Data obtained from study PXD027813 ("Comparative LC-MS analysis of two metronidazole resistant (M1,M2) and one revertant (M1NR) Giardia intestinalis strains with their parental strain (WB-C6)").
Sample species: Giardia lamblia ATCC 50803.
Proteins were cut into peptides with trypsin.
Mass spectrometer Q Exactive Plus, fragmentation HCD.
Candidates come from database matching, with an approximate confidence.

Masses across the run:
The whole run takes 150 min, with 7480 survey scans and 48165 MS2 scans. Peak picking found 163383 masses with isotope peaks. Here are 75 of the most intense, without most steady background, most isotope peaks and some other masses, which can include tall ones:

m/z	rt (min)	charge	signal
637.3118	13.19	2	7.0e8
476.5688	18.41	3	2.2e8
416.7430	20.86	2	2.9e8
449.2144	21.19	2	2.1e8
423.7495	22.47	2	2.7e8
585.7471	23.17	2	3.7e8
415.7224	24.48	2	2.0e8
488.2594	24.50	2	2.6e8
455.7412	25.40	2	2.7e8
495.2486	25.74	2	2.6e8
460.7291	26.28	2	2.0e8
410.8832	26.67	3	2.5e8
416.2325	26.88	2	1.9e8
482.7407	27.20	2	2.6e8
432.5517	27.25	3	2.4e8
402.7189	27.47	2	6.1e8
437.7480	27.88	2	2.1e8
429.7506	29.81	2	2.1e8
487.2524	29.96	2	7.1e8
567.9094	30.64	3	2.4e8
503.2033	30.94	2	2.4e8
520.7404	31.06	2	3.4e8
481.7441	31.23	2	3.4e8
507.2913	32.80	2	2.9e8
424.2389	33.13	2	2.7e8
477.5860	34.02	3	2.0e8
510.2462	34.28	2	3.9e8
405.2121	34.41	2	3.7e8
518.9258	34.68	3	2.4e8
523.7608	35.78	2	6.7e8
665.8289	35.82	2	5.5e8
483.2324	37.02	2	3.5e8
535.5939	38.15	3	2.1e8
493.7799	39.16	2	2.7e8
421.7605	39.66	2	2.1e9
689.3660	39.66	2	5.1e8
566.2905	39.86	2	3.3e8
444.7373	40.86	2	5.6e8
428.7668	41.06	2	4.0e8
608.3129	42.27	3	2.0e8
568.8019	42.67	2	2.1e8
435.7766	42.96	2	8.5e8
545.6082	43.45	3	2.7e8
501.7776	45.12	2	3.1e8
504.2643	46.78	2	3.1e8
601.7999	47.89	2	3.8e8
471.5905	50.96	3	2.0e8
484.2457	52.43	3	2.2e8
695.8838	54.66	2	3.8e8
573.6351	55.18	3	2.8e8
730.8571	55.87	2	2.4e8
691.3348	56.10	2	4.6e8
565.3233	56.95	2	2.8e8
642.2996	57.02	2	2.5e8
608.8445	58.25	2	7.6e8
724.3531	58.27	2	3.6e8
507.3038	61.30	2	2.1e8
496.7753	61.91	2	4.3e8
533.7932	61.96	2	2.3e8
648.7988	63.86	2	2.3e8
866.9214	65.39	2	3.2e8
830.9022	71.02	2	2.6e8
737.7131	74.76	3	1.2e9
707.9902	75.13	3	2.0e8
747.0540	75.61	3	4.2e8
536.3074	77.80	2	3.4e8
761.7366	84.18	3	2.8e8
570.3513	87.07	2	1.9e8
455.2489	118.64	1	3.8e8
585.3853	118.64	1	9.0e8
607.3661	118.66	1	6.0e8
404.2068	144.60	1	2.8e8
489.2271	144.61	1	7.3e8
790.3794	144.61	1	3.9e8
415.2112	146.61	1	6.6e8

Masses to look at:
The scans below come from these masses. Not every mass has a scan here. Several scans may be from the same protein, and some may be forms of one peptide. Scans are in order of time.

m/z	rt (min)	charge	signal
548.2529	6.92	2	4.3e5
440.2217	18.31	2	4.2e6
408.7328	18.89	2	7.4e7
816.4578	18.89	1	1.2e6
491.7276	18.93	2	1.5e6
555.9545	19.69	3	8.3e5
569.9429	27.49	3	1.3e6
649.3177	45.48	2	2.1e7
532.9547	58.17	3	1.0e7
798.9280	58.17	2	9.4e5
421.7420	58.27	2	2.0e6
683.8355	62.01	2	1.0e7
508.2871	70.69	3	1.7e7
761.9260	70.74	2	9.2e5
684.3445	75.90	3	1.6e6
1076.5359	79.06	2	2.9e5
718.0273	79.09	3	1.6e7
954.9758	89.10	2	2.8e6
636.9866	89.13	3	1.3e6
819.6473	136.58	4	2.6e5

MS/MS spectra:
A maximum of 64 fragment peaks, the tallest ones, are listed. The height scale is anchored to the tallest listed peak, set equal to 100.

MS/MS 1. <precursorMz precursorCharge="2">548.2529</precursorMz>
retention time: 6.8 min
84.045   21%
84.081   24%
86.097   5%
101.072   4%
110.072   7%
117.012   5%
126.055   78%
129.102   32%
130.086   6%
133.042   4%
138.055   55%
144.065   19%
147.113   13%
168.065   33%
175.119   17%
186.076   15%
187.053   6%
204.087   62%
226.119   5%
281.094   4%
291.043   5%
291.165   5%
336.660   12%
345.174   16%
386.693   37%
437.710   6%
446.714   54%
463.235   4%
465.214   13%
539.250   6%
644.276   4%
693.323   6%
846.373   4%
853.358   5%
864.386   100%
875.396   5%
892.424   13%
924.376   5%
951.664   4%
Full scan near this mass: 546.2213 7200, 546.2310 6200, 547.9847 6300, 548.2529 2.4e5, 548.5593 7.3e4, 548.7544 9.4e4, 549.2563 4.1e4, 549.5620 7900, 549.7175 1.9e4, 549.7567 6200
Best candidate: none found

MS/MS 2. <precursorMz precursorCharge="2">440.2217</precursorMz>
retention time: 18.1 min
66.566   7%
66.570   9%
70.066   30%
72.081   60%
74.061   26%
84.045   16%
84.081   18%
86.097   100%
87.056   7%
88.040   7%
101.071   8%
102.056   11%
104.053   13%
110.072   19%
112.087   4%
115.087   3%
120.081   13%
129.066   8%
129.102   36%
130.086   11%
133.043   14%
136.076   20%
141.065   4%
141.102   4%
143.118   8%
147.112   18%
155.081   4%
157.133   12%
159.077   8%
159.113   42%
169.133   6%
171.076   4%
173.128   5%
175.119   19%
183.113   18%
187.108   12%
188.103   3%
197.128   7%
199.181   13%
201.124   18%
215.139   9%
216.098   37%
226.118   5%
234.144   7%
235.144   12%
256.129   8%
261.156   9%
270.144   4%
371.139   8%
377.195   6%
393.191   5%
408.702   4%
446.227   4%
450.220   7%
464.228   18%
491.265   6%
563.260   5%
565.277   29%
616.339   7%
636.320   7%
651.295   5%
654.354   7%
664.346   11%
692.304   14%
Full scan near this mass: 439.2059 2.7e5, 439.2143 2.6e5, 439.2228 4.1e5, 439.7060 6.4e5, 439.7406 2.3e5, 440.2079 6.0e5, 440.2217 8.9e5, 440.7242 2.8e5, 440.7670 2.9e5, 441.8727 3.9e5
Best candidate: TNVTAMSR 99%
Fragment assignments: imm(V) at 72.081; a1 at 74.061; imm(N) at 87.056; imm(M) at 104.053; imm(R-NH3) at 112.087; y1 at 175.119; a2 at 188.103; b2 at 216.098; y3 at 393.191; y4 at 464.228; y5 at 565.277; y6 at 664.346

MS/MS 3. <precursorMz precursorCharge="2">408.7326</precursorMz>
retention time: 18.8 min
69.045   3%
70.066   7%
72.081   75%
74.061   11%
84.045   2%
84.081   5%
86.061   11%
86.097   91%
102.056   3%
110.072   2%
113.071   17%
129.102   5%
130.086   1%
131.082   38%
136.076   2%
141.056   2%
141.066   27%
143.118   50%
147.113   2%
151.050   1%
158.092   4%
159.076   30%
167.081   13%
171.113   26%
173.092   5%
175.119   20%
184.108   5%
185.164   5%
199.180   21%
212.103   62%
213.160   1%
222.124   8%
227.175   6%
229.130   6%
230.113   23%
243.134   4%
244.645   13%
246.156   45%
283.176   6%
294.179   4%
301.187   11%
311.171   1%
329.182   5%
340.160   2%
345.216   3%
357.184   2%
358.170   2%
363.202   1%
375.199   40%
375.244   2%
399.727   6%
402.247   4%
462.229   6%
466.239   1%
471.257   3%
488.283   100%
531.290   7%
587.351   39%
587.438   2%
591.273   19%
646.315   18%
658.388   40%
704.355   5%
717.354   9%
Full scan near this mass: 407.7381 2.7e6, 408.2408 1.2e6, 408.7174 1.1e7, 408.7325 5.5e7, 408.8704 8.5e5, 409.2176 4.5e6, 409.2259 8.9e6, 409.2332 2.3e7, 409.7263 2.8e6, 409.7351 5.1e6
Best candidate: GTAVIEAR 99%
Fragment assignments: imm(V) at 72.081; imm(T) at 74.061; imm(E-H2O) at 84.045; imm(L/I) at 86.097; imm(E) at 102.056; a2 at 131.082; b2-H2O at 141.066; y1-NH3 at 158.092; b2 at 159.076; internal-TA at 173.092; y1 at 175.119; internal-VI-CO at 185.164; b3-H2O at 212.103; internal-VI at 213.160; y2-NH3 at 229.130; b3 at 230.113; internal-IE at 243.134; y4++ at 244.645; y2 at 246.156; y5++ at 294.179; a4 at 301.187; b4-H2O at 311.171; b4 at 329.182; y3-H2O at 357.184; y3-NH3 at 358.170; y3 at 375.199; parent-H2O++ at 399.727; y4-NH3 at 471.257; y4 at 488.283; y5 at 587.351; y6 at 658.388
Likely also present: VADELNR, 2+, precursor 408.72. Ions: b2 at 171.113; y3 at 402.247; y4 at 531.290; y5 at 646.315; y6 at 717.354

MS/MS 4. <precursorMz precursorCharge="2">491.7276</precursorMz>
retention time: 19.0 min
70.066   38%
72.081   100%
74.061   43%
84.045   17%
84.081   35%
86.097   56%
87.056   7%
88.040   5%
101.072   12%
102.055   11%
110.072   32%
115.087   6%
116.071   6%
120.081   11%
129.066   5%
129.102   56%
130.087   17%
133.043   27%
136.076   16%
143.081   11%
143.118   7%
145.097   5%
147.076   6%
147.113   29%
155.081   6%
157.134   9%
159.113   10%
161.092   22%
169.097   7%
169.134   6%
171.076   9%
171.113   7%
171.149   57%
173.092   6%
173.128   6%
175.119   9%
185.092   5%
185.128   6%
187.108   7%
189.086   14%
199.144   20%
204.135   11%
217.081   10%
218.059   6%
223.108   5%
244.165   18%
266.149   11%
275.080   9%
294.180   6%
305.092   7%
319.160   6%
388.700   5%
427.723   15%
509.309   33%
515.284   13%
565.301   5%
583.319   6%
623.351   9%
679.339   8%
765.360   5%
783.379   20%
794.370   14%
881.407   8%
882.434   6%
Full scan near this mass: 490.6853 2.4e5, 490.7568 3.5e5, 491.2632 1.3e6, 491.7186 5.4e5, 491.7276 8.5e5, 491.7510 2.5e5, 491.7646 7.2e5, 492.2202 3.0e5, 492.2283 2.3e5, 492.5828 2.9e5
Best candidate: TSDNAEAFK 95%
Fragment assignments: a1 at 74.061; imm(E-H2O) at 84.045; imm(K-NH3) at 84.081; imm(N) at 87.056; imm(D) at 88.040; imm(E) at 102.055; imm(F) at 120.081; y1-H2O at 129.102; y1-NH3 at 130.087; y1 at 147.113; a2 at 161.092; b2-H2O at 171.076; b2 at 189.086; y2 at 294.180; y5 at 565.301; y6 at 679.339; y7 at 794.370; y8 at 881.407

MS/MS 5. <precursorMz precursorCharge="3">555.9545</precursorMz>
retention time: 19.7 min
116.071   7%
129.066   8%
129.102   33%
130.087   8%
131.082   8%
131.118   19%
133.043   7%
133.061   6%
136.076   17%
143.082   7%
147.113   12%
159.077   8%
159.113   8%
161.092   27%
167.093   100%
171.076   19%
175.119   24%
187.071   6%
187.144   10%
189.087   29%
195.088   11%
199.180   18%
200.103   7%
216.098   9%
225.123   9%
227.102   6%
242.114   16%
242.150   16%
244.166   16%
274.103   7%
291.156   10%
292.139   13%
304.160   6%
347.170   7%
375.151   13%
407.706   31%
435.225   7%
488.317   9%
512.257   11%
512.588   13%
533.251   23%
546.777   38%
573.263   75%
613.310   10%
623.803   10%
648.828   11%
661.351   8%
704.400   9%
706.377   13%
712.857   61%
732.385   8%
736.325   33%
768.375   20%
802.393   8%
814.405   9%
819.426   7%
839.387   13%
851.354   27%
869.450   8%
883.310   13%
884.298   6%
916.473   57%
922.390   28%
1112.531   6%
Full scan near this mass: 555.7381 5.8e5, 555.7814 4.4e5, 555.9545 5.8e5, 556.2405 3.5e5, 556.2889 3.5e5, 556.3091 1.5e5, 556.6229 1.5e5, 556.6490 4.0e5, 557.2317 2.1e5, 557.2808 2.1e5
Best candidate: IQGAAINEHAKPTC[Carbamidomethyl]R 99%
Fragment assignments: imm(C(cam)) at 133.043; y1 at 175.119; internal-GAA at 200.103; b2-NH3 at 225.123; b2 at 242.150; y7++ at 435.225; y4 at 533.251; y10++ at 613.310; y11++ at 648.828; y5 at 661.351; y13++ at 712.857; y6 at 732.385; y14-NH3++ at 768.375; y7 at 869.450; b9-H2O at 916.473; y9 at 1112.531

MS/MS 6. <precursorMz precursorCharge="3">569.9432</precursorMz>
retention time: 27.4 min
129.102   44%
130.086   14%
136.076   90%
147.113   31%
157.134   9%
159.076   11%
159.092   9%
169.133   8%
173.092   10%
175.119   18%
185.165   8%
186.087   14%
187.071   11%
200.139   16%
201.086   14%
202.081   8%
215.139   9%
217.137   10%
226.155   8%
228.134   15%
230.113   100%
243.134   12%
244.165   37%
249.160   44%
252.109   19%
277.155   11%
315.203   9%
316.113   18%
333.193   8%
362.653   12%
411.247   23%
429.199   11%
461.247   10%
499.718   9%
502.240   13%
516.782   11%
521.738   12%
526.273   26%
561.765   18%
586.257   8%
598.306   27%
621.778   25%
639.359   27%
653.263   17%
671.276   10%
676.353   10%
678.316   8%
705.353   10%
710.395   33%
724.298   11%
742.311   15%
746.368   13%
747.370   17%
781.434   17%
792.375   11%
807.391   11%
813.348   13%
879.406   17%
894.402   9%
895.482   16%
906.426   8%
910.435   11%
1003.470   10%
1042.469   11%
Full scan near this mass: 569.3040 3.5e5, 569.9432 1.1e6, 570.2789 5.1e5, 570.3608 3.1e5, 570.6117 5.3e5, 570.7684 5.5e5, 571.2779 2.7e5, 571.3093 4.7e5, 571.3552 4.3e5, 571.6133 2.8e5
Best candidate: GH[Carbamidomethyl]SSSASAANAAIDHVR 55% or [Carbamidomethyl]-GHSSSASAANAAIDHVR 15% or something unlisted 30%
Same sequence; the site is what is uncertain.
Fragment assignments under the best match: y1 at 175.119; internal-ASA at 230.113; b2 at 252.109; b8-H2O++ at 362.653; y3 at 411.247; b11++ at 499.718; y4 at 526.273; y5 at 639.359; b7-H2O at 653.263; b7 at 671.276; y6 at 710.395; b8-H2O at 724.298; b8 at 742.311; y7 at 781.434; b9 at 813.348; y8 at 895.482

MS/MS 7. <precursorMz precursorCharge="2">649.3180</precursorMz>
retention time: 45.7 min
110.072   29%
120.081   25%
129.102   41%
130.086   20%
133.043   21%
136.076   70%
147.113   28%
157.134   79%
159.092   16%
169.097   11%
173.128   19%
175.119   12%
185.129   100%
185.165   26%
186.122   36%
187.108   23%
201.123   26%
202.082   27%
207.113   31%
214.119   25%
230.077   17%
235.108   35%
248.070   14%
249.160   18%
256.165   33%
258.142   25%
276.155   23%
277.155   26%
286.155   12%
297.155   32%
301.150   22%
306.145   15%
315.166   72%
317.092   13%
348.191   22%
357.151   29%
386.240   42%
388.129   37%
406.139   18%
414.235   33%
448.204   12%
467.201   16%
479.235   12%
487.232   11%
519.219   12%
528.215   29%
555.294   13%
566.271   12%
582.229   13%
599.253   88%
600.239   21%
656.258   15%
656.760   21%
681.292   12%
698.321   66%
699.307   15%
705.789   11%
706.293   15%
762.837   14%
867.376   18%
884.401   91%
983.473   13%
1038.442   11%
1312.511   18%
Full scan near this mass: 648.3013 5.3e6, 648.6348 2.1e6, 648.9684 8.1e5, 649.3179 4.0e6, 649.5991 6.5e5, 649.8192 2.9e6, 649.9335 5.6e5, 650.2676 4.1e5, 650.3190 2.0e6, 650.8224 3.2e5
Best candidate: ISNVWVAGNHSN 99%
Fragment assignments: imm(H) at 110.072; imm(W) at 159.092; a2 at 173.128; b2 at 201.123; y2-H2O at 202.082; b3-H2O at 297.155; internal-SNV at 301.150; b3 at 315.166; y3 at 357.151; a4 at 386.240; b4 at 414.235; internal-SNVW at 487.232; y5 at 528.215; y6-NH3 at 582.229; y6 at 599.253; y7-NH3 at 681.292; y7 at 698.321; y8-NH3 at 867.376; y8 at 884.401; y9 at 983.473

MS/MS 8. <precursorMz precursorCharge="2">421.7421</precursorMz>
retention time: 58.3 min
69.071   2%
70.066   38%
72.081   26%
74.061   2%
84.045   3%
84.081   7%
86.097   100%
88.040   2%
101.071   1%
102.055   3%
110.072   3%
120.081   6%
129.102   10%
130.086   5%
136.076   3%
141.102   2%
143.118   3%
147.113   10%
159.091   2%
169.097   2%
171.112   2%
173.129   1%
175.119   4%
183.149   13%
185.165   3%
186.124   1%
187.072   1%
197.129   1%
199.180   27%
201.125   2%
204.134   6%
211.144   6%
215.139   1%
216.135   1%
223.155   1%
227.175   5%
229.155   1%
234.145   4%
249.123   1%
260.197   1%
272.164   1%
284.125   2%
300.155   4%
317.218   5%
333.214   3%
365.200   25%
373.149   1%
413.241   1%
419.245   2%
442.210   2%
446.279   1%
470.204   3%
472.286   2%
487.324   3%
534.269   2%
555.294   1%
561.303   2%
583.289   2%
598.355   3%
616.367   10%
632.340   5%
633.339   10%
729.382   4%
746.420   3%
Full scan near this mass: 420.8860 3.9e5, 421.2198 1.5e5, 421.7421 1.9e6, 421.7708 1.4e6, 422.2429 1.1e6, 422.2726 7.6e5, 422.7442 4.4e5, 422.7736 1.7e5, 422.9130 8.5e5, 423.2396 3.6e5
Best candidate: LPADWIK 99%
Fragment assignments: imm(P) at 70.066; imm(K-NH3) at 84.081; imm(L/I) at 86.097; imm(D) at 88.040; y1-H2O at 129.102; y1-NH3 at 130.086; internal-PA-CO at 141.102; y1 at 147.113; imm(W) at 159.091; internal-PA at 169.097; a2 at 183.149; internal-AD at 187.072; b2 at 211.144; y2 at 260.197; internal-PAD at 284.125; y6++ at 365.200; internal-ADW at 373.149; y3 at 446.279; internal-PADW at 470.204; a5 at 555.294; y4 at 561.303; b5 at 583.289; y5 at 632.340

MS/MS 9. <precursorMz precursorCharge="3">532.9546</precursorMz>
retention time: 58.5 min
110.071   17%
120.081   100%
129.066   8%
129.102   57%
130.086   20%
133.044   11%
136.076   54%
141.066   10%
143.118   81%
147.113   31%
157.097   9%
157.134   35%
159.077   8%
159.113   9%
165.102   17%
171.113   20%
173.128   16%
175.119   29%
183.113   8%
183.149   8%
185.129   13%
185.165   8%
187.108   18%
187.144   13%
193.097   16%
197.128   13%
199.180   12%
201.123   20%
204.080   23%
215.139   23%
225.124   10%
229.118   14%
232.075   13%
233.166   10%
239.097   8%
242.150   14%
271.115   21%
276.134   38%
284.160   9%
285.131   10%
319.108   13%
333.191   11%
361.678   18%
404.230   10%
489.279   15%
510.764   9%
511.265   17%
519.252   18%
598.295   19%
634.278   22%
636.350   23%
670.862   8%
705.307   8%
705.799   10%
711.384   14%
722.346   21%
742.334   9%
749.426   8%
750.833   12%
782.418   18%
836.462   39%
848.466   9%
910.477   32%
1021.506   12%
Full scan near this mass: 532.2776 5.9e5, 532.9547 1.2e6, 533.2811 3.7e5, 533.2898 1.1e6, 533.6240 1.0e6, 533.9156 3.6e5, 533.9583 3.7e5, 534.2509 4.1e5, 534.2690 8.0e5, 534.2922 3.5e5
Best candidate: GIFQIQGAAINEHAK 90%
Fragment assignments: imm(H) at 110.071; imm(F) at 120.081; y1-H2O at 129.102; y1-NH3 at 130.086; a2 at 143.118; y1 at 147.113; b2 at 171.113; y2-NH3 at 201.123; y10-H2O++ at 510.764; y5 at 598.295; y6 at 711.384; y7 at 782.418; y9 at 910.477; y10-NH3 at 1021.506

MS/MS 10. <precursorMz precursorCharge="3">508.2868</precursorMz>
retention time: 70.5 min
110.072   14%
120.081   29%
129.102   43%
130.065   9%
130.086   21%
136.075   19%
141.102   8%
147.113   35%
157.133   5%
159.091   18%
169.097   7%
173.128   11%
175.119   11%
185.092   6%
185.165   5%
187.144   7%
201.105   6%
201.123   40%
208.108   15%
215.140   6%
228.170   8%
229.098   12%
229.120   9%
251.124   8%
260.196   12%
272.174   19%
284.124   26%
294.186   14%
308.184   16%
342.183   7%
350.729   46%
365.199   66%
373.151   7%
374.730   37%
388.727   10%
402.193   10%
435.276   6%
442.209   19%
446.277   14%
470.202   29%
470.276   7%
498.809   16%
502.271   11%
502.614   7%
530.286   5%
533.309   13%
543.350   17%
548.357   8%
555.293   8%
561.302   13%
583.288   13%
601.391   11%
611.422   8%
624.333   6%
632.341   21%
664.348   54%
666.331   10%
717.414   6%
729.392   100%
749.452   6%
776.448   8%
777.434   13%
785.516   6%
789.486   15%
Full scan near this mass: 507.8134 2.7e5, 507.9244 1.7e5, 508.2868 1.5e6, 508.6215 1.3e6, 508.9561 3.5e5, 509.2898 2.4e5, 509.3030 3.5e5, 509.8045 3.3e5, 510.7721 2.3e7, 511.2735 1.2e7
Against scan 8, this peptide measures about 680.37 Da heavier. Shared peaks include scan 8's y1, y2, y3, y4, y5 and y6++.
Best candidate: QPVKPMLPADWIK 99%
Fragment assignments: y1-H2O at 129.102; y1-NH3 at 130.086; internal-PA-CO at 141.102; y1 at 147.113; imm(W) at 159.091; internal-PA at 169.097; internal-PM-CO at 201.105; b2-H2O at 208.108; internal-VK at 228.170; internal-PM at 229.098; y2 at 260.196; internal-PAD at 284.124; internal-PML at 342.183; y6++ at 365.199; internal-ADW at 373.151; b7-H2O++ at 388.727; y3 at 446.277; internal-PADW at 470.202; internal-KPML at 470.276; parent-NH3+++ at 502.614; b10-H2O++ at 530.286; b5-NH3 at 533.309; y4 at 561.302; internal-PADWI at 583.288; y5 at 632.341; b6-NH3 at 664.348; y6 at 729.392; b7-H2O at 776.448; b7-NH3 at 777.434

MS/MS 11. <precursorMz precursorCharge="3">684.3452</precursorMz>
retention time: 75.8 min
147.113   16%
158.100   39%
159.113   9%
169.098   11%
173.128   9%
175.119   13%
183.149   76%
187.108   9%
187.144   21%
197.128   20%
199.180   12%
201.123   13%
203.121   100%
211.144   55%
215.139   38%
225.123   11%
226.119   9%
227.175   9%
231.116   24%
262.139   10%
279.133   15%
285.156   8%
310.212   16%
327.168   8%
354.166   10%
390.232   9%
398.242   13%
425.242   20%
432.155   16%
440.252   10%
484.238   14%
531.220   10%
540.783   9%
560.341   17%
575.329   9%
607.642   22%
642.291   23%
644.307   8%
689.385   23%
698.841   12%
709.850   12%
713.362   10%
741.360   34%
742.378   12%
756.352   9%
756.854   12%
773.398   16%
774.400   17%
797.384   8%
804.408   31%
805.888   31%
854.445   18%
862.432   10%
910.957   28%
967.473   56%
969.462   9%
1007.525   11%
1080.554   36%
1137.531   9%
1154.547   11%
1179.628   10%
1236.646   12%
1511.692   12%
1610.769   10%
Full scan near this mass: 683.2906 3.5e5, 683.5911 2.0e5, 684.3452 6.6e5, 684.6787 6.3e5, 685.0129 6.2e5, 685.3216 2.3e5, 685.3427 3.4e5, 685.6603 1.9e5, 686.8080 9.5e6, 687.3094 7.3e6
Best candidate: MVPIVDC[Carbamidomethyl]GVIYDEGLKDK 99%
Fragment assignments: y1 at 147.113; internal-PI-CO at 183.149; y3-NH3++ at 187.108; internal-VP at 197.128; a2 at 203.121; internal-PI at 211.144; b2 at 231.116; y2 at 262.139; internal-VPI at 310.212; y3 at 390.232; internal-PIVD at 425.242; internal-VDC[Carbamidomethyl]G at 432.155; y8++ at 484.238; y9++ at 540.783; y5 at 560.341; y16+++ at 607.642; internal-PIVDC[Carbamidomethyl]G at 642.291; y6 at 689.385; y12++ at 698.841; y13++ at 756.352; y13++ isotope at 756.854; y7 at 804.408; y14++ at 805.888; y15++ at 862.432; y16++ at 910.957; y8 at 967.473; y9 at 1080.554; y10 at 1179.628; y11 at 1236.646; y13 at 1511.692; y14 at 1610.769

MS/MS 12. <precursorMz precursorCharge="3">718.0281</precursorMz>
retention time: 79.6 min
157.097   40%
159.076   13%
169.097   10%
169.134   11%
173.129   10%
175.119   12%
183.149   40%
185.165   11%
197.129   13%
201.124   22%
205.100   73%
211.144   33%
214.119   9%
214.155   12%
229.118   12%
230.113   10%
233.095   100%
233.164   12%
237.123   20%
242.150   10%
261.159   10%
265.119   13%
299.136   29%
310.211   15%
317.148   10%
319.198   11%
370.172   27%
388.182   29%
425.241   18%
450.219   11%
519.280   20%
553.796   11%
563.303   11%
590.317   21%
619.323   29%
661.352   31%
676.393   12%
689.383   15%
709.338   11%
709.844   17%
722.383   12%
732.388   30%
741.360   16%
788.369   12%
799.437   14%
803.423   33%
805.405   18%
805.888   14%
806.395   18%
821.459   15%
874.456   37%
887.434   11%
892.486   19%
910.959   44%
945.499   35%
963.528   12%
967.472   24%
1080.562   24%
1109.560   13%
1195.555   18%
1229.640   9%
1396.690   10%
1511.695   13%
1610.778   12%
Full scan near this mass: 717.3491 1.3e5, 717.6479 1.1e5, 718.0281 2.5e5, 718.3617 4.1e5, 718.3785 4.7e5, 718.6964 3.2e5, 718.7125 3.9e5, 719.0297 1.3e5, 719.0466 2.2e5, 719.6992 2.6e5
Compared with scan 11, this peptide measures about 101.05 Da heavier. The peaks in common include that scan's y6, y8, y9, y13, y14, y14++ and y16++.
Best candidate: TMVPIVDC[Carbamidomethyl]GVIYDEGLKDK 99%
Fragment assignments: a2 at 205.100; b2 at 233.095; internal-VPI at 310.211; internal-PIVD at 425.241; y10++ at 590.317; y6 at 689.383; y14++ at 805.888; y14++ isotope at 806.395; y16++ at 910.959; y8 at 967.472; y9 at 1080.562; y12 at 1396.690; y13 at 1511.695; y14 at 1610.778

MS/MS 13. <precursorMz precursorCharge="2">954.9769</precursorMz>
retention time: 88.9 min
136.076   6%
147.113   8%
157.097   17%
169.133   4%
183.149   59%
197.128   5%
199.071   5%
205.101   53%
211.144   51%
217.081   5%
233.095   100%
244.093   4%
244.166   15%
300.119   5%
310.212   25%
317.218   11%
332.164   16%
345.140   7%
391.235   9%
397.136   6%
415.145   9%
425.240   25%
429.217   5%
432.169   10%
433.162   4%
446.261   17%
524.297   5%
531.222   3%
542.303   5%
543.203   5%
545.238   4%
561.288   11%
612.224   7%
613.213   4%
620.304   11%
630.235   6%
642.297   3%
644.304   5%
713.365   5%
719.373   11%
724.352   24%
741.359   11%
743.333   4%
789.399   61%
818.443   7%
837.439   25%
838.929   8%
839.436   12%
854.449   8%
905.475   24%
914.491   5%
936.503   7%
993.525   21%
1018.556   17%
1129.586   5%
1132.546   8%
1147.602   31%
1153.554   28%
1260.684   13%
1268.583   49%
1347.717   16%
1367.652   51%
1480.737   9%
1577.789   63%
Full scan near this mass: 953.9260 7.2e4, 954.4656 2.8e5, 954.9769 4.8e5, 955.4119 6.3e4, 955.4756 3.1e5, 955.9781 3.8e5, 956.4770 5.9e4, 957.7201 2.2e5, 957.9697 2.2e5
Against scan 12, the neutral mass is about 243.12 Da lighter. Shared peaks include scan 12's b2. Moved by the same mass: scan 12's y6 to 446.261 (y4 here), y8 to 724.352 (y6 here), y9 to 837.439 (y7 here), y12 to 1153.554 (y10 here), y13 to 1268.583 (y11 here).
Best candidate: TMVPIVDC[Carbamidomethyl]GVIYDEGLK 99%
Fragment assignments: imm(Y) at 136.076; y1 at 147.113; internal-GV at 157.097; internal-VP-CO at 169.133; internal-PI-CO at 183.149; internal-VP at 197.128; a2 at 205.101; internal-PI at 211.144; b2 at 233.095; internal-VPI at 310.212; y3 at 317.218; b3 at 332.164; internal-PIVD at 425.240; b4 at 429.217; y4 at 446.261; b5 at 542.303; y5 at 561.288; internal-PIVDC[Carbamidomethyl]G at 642.297; y6 at 724.352; y14++ at 789.399; y7 at 837.439; y15++ at 838.929; y15++ isotope at 839.436; y8 at 936.503; y9 at 993.525; y10 at 1153.554; y11 at 1268.583; y12 at 1367.652; y13 at 1480.737; y14 at 1577.789

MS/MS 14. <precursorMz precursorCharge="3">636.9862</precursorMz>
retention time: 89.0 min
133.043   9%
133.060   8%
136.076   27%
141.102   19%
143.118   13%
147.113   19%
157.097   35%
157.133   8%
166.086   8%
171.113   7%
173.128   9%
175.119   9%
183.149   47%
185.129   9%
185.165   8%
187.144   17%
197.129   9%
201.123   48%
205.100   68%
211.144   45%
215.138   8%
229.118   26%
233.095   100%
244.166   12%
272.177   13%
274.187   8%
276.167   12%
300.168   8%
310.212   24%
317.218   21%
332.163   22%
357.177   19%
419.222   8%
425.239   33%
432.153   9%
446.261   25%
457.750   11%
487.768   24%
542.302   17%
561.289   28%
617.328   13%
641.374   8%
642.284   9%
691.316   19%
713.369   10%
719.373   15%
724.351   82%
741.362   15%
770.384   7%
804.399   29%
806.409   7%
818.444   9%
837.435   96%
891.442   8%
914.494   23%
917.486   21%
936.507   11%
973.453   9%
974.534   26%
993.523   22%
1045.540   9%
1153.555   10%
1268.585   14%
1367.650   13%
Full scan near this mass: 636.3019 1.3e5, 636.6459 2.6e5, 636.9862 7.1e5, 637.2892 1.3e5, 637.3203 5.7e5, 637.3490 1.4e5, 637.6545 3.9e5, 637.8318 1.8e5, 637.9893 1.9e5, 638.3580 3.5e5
The same neutral mass as scan 13, at another charge and at about the same time. The peaks in common include scan 13's y5, y6, y7, y8, y9, y10, y11 and y12.
Best candidate: TMVPIVDC[Carbamidomethyl]GVIYDEGLK 99%
Fragment assignments: imm(C(cam)) at 133.043; imm(Y) at 136.076; internal-GL-CO at 143.118; y1 at 147.113; internal-GV at 157.097; internal-GL at 171.113; internal-PI-CO at 183.149; internal-VP at 197.129; a2 at 205.100; internal-PI at 211.144; b2 at 233.095; internal-VPI at 310.212; y3 at 317.218; b3 at 332.163; y7++ at 419.222; internal-PIVD at 425.239; internal-VDC[Carbamidomethyl]G at 432.153; y4 at 446.261; b5 at 542.302; y5 at 561.289; b6 at 641.374; y6 at 724.351; y7 at 837.435; y8 at 936.507; b9 at 973.453; y9 at 993.523; y10 at 1153.555; y11 at 1268.585; y12 at 1367.650

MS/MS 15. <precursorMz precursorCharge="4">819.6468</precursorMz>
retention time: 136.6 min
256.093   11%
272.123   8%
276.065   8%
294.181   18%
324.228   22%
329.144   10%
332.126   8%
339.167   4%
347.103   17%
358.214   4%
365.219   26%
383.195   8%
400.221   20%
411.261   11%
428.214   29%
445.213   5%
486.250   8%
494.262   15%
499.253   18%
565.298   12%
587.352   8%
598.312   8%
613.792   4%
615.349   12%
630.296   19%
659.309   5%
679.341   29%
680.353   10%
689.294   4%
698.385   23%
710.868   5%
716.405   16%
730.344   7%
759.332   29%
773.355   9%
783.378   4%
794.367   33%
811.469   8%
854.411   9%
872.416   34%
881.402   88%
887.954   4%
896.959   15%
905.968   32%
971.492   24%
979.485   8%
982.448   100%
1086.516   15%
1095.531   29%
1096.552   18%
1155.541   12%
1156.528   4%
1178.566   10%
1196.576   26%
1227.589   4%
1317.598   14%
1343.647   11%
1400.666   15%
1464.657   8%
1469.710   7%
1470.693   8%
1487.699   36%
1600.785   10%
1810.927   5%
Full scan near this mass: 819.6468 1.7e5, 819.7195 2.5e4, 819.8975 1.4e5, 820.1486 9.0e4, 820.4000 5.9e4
Best candidate: AAEGVAMELVDC[Carbamidomethyl]AFPLLSGFTLTSDNAEAFK at M+1 99%
Fragment assignments: b3 at 272.123; internal-DC[Carbamidomethyl] at 276.065; y2 at 294.181; internal-PLL at 324.228; b4 at 329.144; internal-AME at 332.126; internal-DC[Carbamidomethyl]A at 347.103; internal-FPL at 358.214; y3 at 365.219; a5 at 400.221; internal-PLLS at 411.261; b5 at 428.214; internal-AMEL at 445.213; y4 at 494.262; b6 at 499.253; y5 at 565.298; internal-PLLSGF at 615.349; b7 at 630.296; y6 at 679.341; b8 at 759.332; y7 at 794.367; b9-H2O at 854.411; b9 at 872.416; y8 at 881.402; y17-H2O++ at 896.959; y17++ at 905.968; b10 at 971.492; y18++ at 979.485; y9 at 982.448; b11 at 1086.516; y10 at 1095.531; y11-H2O at 1178.566; y11 at 1196.576; b13 at 1317.598; y12 at 1343.647; y13 at 1400.666; b14 at 1464.657; y14-H2O at 1469.710; y14-NH3 at 1470.693; y14 at 1487.699; y15 at 1600.785; y17 at 1810.927

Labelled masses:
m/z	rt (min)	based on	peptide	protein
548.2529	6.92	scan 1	not assigned	-
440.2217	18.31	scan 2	TNVTAMSR	malate dehydrogenase (E2RU65)
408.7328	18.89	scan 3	GTAVIEAR	malate dehydrogenase (E2RU65)
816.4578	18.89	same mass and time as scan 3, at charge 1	GTAVIEAR	malate dehydrogenase (E2RU65)
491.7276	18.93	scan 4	TSDNAEAFK	malate dehydrogenase (E2RU65)
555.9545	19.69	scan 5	IQGAAINEHAKPTC[Carbamidomethyl]R	malate dehydrogenase (E2RU65)
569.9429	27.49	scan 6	GH[Carbamidomethyl]SSSASAANAAIDHVR (uncertain)	malate dehydrogenase (E2RU65), if the peptide is right
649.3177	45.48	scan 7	ISNVWVAGNHSN	malate dehydrogenase (E2RU65)
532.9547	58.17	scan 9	GIFQIQGAAINEHAK	malate dehydrogenase (E2RU65)
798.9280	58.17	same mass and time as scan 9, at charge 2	GIFQIQGAAINEHAK	malate dehydrogenase (E2RU65)
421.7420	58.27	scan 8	LPADWIK	malate dehydrogenase (E2RU65)
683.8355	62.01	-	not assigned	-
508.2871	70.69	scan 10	QPVKPMLPADWIK	malate dehydrogenase (E2RU65)
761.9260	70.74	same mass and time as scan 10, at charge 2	QPVKPMLPADWIK	malate dehydrogenase (E2RU65)
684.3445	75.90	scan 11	MVPIVDC[Carbamidomethyl]GVIYDEGLKDK	malate dehydrogenase (E2RU65)
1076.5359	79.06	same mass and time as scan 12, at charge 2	TMVPIVDC[Carbamidomethyl]GVIYDEGLKDK	malate dehydrogenase (E2RU65)
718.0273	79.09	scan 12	TMVPIVDC[Carbamidomethyl]GVIYDEGLKDK	malate dehydrogenase (E2RU65)
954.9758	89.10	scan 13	TMVPIVDC[Carbamidomethyl]GVIYDEGLK	malate dehydrogenase (E2RU65)
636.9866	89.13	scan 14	TMVPIVDC[Carbamidomethyl]GVIYDEGLK	malate dehydrogenase (E2RU65)
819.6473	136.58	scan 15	AAEGVAMELVDC[Carbamidomethyl]AFPLLSGFTLTSDNAEAFK at M+1	malate dehydrogenase (E2RU65)

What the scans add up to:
- Scans 2, 3, 4, 5, 7, 8, 9, 10, 11, 12, 13, 14 and 15: 12 peptides of malate dehydrogenase (GL50803_003331, E2RU65). These scans cover residues 50-80, 108-126, 151-158, 179-222 and 233-240 of its 331 residues. Scan 6 may belong here too.